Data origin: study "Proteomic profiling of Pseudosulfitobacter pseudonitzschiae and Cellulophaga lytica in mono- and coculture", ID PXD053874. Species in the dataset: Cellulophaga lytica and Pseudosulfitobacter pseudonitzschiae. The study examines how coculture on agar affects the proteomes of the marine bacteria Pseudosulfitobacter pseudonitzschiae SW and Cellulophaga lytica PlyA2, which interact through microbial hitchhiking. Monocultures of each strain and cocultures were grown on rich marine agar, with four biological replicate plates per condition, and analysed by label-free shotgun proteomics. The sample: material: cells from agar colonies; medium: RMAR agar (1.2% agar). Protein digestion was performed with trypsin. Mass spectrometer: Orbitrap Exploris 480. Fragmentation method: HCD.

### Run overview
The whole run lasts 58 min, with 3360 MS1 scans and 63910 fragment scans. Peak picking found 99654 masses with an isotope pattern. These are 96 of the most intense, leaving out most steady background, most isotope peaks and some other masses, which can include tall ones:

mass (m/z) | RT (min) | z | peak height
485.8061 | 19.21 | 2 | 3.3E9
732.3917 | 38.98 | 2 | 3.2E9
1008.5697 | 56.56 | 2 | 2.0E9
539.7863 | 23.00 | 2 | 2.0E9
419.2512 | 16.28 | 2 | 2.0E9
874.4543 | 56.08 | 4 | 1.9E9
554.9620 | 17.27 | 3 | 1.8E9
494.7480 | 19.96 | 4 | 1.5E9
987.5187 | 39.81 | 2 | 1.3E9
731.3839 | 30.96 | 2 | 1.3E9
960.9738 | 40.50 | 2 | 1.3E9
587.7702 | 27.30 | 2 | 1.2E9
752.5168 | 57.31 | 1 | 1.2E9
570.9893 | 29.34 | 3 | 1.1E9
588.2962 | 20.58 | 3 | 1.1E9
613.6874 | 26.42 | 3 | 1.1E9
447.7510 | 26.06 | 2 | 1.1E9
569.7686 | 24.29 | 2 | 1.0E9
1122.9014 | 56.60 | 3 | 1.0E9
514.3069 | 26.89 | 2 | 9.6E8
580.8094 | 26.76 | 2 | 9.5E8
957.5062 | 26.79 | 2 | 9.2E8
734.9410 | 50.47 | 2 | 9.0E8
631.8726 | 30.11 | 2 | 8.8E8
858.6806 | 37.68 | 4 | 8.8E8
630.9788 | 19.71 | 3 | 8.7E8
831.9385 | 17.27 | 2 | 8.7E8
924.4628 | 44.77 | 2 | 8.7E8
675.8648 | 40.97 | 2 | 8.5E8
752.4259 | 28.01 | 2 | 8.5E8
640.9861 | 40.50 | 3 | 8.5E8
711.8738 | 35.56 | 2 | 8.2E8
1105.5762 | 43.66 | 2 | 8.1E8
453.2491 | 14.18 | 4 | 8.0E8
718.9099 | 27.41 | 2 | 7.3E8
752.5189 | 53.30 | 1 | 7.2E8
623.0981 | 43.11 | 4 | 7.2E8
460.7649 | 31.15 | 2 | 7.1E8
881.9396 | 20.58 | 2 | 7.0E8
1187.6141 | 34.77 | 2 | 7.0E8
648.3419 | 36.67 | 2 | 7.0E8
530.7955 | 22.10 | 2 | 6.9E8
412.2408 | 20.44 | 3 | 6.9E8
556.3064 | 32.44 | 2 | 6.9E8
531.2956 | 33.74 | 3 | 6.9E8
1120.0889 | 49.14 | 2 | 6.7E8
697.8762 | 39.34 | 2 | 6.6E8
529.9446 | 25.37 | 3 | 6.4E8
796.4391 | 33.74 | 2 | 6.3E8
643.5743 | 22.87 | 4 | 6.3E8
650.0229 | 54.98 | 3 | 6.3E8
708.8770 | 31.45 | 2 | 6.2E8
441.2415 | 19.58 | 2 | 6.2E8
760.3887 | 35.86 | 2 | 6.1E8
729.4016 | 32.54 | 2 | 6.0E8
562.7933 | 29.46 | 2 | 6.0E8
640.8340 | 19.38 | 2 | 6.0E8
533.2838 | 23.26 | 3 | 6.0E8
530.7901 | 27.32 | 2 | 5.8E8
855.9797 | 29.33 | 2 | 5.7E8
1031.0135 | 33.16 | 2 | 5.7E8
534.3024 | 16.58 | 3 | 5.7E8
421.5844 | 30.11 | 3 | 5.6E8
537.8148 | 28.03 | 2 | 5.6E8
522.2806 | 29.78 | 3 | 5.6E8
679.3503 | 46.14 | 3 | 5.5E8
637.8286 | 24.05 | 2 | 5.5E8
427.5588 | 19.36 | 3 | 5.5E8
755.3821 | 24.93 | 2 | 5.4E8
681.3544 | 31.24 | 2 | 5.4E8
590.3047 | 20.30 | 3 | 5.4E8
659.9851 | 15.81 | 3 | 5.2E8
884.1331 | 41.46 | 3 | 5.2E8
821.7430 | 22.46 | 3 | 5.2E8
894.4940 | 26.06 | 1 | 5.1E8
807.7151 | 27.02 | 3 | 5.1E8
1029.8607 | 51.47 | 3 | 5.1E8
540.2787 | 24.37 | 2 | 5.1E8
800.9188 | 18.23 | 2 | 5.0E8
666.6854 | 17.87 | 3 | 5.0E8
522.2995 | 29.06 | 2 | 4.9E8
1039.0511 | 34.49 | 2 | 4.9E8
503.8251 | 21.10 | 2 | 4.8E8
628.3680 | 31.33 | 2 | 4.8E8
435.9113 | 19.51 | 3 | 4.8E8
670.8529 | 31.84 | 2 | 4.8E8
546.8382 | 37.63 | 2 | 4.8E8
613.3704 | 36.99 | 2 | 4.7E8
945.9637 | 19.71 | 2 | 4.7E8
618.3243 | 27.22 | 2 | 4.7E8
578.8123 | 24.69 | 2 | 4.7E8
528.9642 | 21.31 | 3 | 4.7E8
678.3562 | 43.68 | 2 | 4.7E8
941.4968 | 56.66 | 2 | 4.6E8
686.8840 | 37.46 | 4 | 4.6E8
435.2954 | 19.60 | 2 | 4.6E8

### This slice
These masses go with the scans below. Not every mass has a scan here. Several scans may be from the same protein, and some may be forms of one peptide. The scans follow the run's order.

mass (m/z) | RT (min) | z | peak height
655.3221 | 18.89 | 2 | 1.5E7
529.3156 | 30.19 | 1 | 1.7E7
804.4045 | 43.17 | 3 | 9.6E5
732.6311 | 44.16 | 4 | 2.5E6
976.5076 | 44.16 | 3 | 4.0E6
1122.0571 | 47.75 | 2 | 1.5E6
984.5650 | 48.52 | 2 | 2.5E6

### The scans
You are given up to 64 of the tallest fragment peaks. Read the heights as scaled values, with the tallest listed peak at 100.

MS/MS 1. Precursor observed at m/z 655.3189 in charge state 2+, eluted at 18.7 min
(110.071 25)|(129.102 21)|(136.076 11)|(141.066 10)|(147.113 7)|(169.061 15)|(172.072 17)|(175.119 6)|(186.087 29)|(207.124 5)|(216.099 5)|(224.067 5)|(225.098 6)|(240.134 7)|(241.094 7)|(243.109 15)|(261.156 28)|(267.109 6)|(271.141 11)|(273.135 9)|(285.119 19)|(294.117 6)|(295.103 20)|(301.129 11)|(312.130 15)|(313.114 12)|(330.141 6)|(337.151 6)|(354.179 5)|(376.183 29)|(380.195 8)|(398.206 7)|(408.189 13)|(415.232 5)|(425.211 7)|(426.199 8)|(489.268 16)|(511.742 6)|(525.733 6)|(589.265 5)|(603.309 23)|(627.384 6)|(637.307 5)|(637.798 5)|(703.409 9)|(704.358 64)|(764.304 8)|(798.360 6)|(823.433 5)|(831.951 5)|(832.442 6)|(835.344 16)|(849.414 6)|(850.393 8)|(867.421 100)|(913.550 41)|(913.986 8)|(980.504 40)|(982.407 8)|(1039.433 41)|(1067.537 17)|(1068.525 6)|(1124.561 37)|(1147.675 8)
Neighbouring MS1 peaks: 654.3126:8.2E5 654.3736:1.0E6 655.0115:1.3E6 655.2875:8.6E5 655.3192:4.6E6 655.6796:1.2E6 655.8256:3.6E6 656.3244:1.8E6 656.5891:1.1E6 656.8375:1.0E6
Match: ANGSLYTNIDNK
Certainty: fairly high, 90%
Fragment ions: y1-H2O (129.10) | imm. Y (136.08) | y1 (147.11) | b2-NH3 (169.06) | internal NG (172.07) | b2 (186.09) | internal TN (216.10) | b3-H2O (225.10) | b3 (243.11) | y2 (261.16) | b4-H2O (312.13) | b4-NH3 (313.11) | b4 (330.14) | y3 (376.18) | b5-H2O (425.21) | b5-NH3 (426.20) | y4 (489.27) | b6-NH3 (589.27) | y5 (603.31) | y6 (704.36) | y7-H2O (849.41) | y7-NH3 (850.39) | y7 (867.42) | y8 (980.50) | y9 (1067.54) | y10 (1124.56)

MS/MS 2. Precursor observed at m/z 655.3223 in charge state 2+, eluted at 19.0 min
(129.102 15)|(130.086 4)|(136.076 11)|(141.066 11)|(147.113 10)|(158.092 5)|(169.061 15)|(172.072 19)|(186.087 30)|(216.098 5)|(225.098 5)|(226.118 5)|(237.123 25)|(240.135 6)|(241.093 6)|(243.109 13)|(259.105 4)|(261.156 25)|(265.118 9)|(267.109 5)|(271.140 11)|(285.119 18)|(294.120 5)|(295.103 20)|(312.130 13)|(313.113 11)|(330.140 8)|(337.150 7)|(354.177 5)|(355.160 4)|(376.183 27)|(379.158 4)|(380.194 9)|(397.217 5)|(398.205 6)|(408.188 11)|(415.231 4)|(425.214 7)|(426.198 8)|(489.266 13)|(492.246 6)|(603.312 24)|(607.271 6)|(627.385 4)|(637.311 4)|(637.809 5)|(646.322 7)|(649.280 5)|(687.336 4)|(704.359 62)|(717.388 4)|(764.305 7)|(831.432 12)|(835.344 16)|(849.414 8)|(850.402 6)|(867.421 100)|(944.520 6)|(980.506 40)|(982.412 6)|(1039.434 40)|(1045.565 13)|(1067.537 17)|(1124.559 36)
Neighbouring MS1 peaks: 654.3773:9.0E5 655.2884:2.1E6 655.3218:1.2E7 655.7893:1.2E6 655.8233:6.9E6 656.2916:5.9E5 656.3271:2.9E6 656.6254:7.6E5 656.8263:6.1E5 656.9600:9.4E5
Same precursor as scan 1 and at about the same time. The peaks in common include scan 1's y3, y4, y5, y6, y7, y8, y9 and y10.
Match: ANGSLYTNIDNK
Certainty: high, 99%
Fragment ions: y1-H2O (129.10) | y1-NH3 (130.09) | imm. Y (136.08) | y1 (147.11) | a2 (158.09) | b2-NH3 (169.06) | internal NG (172.07) | b2 (186.09) | internal TN (216.10) | b3-H2O (225.10) | internal YT-CO (237.12) | internal NGS-H2O (241.09) | b3 (243.11) | internal NGS (259.11) | y2 (261.16) | internal YT (265.12) | b4-H2O (312.13) | b4-NH3 (313.11) | b4 (330.14) | y3 (376.18) | b5-H2O (425.21) | b5-NH3 (426.20) | y4 (489.27) | internal LYTN (492.25) | y5 (603.31) | precursor-H2O 2+ (646.32) | y6-NH3 (687.34) | y6 (704.36) | y7-H2O (849.41) | y7-NH3 (850.40) | y7 (867.42) | y8 (980.51) | y9 (1067.54) | y10 (1124.56)

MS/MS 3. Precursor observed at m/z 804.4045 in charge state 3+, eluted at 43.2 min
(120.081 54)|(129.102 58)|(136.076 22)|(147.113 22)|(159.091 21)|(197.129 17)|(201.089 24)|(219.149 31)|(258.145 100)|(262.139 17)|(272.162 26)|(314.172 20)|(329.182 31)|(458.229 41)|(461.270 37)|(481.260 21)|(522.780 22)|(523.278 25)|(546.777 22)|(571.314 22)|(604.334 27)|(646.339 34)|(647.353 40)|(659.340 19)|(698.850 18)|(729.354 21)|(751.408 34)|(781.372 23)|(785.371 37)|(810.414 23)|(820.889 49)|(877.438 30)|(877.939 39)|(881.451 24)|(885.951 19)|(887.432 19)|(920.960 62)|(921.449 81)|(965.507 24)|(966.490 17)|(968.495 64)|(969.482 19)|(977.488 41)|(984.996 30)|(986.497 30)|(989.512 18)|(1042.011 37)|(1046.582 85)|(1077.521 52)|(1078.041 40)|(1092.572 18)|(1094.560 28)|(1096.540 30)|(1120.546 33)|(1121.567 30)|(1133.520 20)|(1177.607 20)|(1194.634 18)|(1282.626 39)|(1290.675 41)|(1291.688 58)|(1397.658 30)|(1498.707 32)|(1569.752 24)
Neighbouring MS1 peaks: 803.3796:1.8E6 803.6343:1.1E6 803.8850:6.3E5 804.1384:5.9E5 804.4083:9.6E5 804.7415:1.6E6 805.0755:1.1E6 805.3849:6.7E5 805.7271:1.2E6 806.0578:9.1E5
Match: SGLAELSLAATDWQSAYWAKDK
Certainty: high, 99%
Fragment ions: y1-H2O (129.10) | imm. Y (136.08) | y1 (147.11) | imm. W (159.09) | internal AE (201.09) | b3 (258.15) | y2 (262.14) | internal SLA (272.16) | internal LAE (314.17) | b4 (329.18) | b5 (458.23) | y4 (461.27) | b6 (571.31) | y5 (647.35) | y13 2+ (785.37) | y6 (810.41) | y14 2+ (820.89) | y15 2+ (877.44) | y15 2+ iso1 (877.94) | y7 (881.45) | y16 2+ (920.96) | y8 (968.50) | y17 2+ (977.49) | y18 2+ (1042.01) | y19 2+ (1077.52) | y9 (1096.54) | y10 (1282.63) | y11 (1397.66) | y12 (1498.71) | y13 (1569.75)

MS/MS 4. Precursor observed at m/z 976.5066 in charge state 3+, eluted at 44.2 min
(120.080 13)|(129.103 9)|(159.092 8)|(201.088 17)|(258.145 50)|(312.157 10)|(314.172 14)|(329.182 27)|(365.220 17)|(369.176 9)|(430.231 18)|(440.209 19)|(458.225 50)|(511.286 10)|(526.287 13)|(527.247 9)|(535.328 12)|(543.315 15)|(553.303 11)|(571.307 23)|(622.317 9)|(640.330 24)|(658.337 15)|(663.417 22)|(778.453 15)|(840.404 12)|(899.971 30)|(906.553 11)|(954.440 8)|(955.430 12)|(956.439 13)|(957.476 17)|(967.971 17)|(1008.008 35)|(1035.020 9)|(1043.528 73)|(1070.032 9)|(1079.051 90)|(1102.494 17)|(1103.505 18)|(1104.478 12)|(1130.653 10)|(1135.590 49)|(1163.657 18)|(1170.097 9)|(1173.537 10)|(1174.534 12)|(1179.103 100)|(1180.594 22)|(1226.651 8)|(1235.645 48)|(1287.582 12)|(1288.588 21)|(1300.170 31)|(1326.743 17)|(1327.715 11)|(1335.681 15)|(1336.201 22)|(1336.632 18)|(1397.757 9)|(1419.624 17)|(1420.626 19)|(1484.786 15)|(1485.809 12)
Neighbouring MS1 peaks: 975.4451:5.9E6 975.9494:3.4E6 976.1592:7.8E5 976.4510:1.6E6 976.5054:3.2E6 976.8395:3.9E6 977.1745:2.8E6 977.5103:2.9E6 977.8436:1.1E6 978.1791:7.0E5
Compared with scan 3, the neutral mass is about 516.31 Da heavier. The peaks in common include that scan's b3, b4, b5 and b6. Moved by the same mass: scan 3's y1 to 663.42 (y6 here), y2 to 778.45 (y7 here), y5 to 1163.66 (y10 here), y6 to 1326.74 (y11 here), y7 to 1397.76 (y12 here).
Match: SGLAELSLAATDWQSAYWAKDKGLFAK
Certainty: high, 99%
Fragment ions: imm. F (120.08) | y1-H2O (129.10) | imm. W (159.09) | internal AE (201.09) | b3 (258.15) | internal LAE (314.17) | b4 (329.18) | y3 (365.22) | a5 (430.23) | b5-H2O (440.21) | b5 (458.23) | y5 (535.33) | a6 (543.32) | b6-H2O (553.30) | b6 (571.31) | b7-H2O (640.33) | b7 (658.34) | y6 (663.42) | y7 (778.45) | y15 2+ (899.97) | y8 (906.55) | y16 2+ (957.48) | y17 2+ (1008.01) | y18-NH3 2+ (1035.02) | y18 2+ (1043.53) | y19-H2O 2+ (1070.03) | y19 2+ (1079.05) | y20 2+ (1135.59) | y10 (1163.66) | y21-H2O 2+ (1170.10) | y21 2+ (1179.10) | y22-H2O 2+ (1226.65) | y22 2+ (1235.65) | y23 2+ (1300.17) | y11 (1326.74) | y24 2+ (1335.68) | y12 (1397.76) | y13 (1484.79)

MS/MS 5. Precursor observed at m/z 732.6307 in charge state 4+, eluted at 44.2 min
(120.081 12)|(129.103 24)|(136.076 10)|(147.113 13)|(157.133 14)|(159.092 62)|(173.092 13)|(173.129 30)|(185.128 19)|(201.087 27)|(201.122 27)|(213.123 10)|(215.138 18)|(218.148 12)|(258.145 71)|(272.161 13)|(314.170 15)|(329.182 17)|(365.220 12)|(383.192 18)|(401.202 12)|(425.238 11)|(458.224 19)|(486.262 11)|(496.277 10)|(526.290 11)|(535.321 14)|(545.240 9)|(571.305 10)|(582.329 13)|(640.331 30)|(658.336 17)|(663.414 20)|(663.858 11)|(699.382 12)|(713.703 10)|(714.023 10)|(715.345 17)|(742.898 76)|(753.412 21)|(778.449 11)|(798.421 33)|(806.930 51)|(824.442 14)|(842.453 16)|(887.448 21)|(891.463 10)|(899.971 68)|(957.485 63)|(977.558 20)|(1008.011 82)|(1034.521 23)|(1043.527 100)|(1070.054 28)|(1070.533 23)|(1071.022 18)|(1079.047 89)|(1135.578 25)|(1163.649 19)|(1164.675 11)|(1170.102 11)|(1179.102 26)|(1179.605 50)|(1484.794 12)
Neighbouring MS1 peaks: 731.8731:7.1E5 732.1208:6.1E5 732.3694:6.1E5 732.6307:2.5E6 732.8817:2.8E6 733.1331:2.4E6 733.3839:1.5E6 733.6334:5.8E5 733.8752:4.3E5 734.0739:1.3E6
The same neutral mass as scan 4, in a different charge state and at about the same time. The peaks in common include scan 4's y13, y15 2+, y16 2+, y17 2+, y18 2+, y19 2+, y20 2+ and y21 2+.
Match: SGLAELSLAATDWQSAYWAKDKGLFAK
Certainty: high, 99%
Fragment ions: imm. F (120.08) | y1-H2O (129.10) | imm. Y (136.08) | y1 (147.11) | internal LA-CO (157.13) | imm. W (159.09) | internal AT (173.09) | internal LA (185.13) | internal AE (201.09) | y2-NH3 (201.12) | y2 (218.15) | b3 (258.15) | internal SLA (272.16) | internal LAE (314.17) | b4 (329.18) | y3 (365.22) | internal AELS (401.20) | b5 (458.22) | y5 (535.32) | b6 (571.31) | y10 2+ (582.33) | b7-H2O (640.33) | b7 (658.34) | y6 (663.41) | y11 2+ (663.86) | y12 2+ (699.38) | y13 2+ (742.90) | b8-H2O (753.41) | y7 (778.45) | y14-NH3 2+ (798.42) | y14 2+ (806.93) | b9-H2O (824.44) | b9 (842.45) | y15-NH3 2+ (891.46) | y15 2+ (899.97) | y16 2+ (957.49) | y17 2+ (1008.01) | y18-H2O 2+ (1034.52) | y18 2+ (1043.53) | y19-H2O 2+ (1070.05) | y19-NH3 2+ (1070.53) | y19 2+ (1079.05) | y20 2+ (1135.58) | y10 (1163.65) | y21-H2O 2+ (1170.10) | y21 2+ (1179.10) | y21 2+ iso1 (1179.61) | y13 (1484.79)

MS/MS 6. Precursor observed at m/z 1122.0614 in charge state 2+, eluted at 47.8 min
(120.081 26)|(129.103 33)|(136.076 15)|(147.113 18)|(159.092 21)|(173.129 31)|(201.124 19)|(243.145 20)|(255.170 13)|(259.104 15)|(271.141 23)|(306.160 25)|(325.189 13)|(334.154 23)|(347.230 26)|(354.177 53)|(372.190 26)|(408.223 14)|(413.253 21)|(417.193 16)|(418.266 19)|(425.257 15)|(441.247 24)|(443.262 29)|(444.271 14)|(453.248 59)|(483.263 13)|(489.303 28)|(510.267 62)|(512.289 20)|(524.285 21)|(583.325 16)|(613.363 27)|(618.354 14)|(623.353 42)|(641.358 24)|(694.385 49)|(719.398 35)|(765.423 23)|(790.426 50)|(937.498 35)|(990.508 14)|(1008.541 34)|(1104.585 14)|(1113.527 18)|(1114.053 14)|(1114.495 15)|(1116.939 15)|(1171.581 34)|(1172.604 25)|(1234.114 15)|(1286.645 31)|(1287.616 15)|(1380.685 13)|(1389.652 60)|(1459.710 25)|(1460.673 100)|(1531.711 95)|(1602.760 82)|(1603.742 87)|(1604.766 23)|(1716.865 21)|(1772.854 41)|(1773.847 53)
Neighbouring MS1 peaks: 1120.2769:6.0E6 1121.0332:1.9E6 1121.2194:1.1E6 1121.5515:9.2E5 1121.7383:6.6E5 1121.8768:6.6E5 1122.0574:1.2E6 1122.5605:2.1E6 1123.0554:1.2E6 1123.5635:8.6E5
Match: TVGGGVGLAAACDYAFATEAASIK
Certainty: fairly high, 90%
Fragment ions: imm. F (120.08) | y1-H2O (129.10) | imm. Y (136.08) | y1 (147.11) | a2 (173.13) | b2 (201.12) | internal VGGG (271.14) | y3 (347.23) | b5-H2O (354.18) | b5 (372.19) | y4 (418.27) | b6-H2O (453.25) | y5 (489.30) | b7-H2O (510.27) | y6 (618.35) | b8-H2O (623.35) | b8 (641.36) | b9-H2O (694.39) | y7 (719.40) | b10-H2O (765.42) | y8 (790.43) | y9 (937.50) | y10-H2O (990.51) | y10 (1008.54) | precursor-NH3 2+ (1113.53) | y11 (1171.58) | y12 (1286.65) | y13 (1389.65) | y14 (1460.67) | y15 (1531.71) | y16 (1602.76) | y18 (1772.85) | y18 iso1 (1773.85)

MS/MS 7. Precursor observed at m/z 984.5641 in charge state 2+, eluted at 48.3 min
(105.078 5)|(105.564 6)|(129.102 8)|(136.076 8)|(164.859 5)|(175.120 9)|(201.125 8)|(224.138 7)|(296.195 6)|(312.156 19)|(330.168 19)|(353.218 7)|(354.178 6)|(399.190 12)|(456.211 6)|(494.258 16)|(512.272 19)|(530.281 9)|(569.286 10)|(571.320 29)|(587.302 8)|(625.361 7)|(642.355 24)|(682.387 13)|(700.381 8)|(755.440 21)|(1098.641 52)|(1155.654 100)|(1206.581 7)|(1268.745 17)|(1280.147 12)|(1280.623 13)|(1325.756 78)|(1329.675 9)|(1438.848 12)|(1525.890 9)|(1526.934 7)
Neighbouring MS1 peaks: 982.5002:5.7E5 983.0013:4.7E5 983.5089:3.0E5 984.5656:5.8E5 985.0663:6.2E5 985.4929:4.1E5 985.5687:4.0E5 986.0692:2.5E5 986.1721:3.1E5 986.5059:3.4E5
Match: LSELSIGIGPFVIAPAVER
Certainty: high, 99%
Fragment ions: y1 (175.12) | b2 (201.13) | b3-H2O (312.16) | b3 (330.17) | internal IAPA (353.22) | b5-H2O (512.27) | b5 (530.28) | y5 (571.32) | b6-H2O (625.36) | y6 (642.36) | b7-H2O (682.39) | b7 (700.38) | y7 (755.44) | y10 (1098.64) | y11 (1155.65) | y12 (1268.75) | y13 (1325.76) | y14 (1438.85) | y15 (1525.89)

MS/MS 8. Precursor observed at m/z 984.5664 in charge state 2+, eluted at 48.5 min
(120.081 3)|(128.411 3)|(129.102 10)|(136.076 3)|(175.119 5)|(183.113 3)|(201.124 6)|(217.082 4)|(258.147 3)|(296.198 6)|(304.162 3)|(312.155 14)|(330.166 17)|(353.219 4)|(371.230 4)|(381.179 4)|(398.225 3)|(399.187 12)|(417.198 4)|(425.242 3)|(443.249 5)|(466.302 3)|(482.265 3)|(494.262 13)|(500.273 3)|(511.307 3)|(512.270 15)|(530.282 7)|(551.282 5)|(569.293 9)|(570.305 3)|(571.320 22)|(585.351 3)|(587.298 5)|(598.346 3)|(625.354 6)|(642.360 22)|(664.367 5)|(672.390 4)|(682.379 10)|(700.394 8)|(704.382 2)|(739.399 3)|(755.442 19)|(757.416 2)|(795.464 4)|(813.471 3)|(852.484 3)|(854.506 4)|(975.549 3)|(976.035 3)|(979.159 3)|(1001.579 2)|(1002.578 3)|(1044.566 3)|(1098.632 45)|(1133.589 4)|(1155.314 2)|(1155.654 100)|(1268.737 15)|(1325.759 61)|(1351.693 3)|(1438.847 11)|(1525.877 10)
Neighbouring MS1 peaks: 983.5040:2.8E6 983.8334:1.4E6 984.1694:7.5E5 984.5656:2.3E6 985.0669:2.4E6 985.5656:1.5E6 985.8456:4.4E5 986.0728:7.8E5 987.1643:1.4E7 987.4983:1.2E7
The same precursor as scan 7 and at about the same time. Recurring here: scan 7's y6, y7, y10, y11, y12, y13, y14 and y15.
Match: LSELSIGIGPFVIAPAVER
Certainty: high, 99%
Fragment ions: imm. F (120.08) | y1 (175.12) | b2-H2O (183.11) | b2 (201.12) | internal SE (217.08) | internal SIG (258.15) | y2 (304.16) | b3-H2O (312.16) | b3 (330.17) | internal IAPA (353.22) | internal LSIG (371.23) | internal SELS (417.20) | b4-H2O (425.24) | b4 (443.25) | b5-H2O (512.27) | b5 (530.28) | y5 (571.32) | b6-H2O (625.35) | y6 (642.36) | a7 (672.39) | b7-H2O (682.38) | b7 (700.39) | y7 (755.44) | b8-H2O (795.46) | b8 (813.47) | b9-H2O (852.48) | y8 (854.51) | precursor-H2O 2+ (975.55) | y9 (1001.58) | y9 iso1 (1002.58) | y10 (1098.63) | y11 (1155.65) | y12 (1268.74) | y13 (1325.76) | y14 (1438.85) | y15 (1525.88)

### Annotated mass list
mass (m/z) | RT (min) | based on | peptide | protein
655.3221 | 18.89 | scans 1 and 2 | ANGSLYTNIDNK | Enoyl-CoA hydratase/isomerase (F0RG72)
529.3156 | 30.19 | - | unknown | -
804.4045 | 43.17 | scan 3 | SGLAELSLAATDWQSAYWAKDK | Enoyl-CoA hydratase/isomerase (F0RG72)
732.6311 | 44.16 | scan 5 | SGLAELSLAATDWQSAYWAKDKGLFAK | Enoyl-CoA hydratase/isomerase (F0RG72)
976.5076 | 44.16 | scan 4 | SGLAELSLAATDWQSAYWAKDKGLFAK | Enoyl-CoA hydratase/isomerase (F0RG72)
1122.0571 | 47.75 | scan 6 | TVGGGVGLAAACDYAFATEAASIK | Enoyl-CoA hydratase/isomerase (F0RG72)
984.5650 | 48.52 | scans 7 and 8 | LSELSIGIGPFVIAPAVER | Enoyl-CoA hydratase/isomerase (F0RG72)

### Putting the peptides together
- Scans 1, 2, 3, 4, 5, 6, 7 and 8: 5 peptides of Enoyl-CoA hydratase/isomerase (Celly_1210, F0RG72). These scans cover residues 6-17, 112-154 and 159-185 of its 255 residues.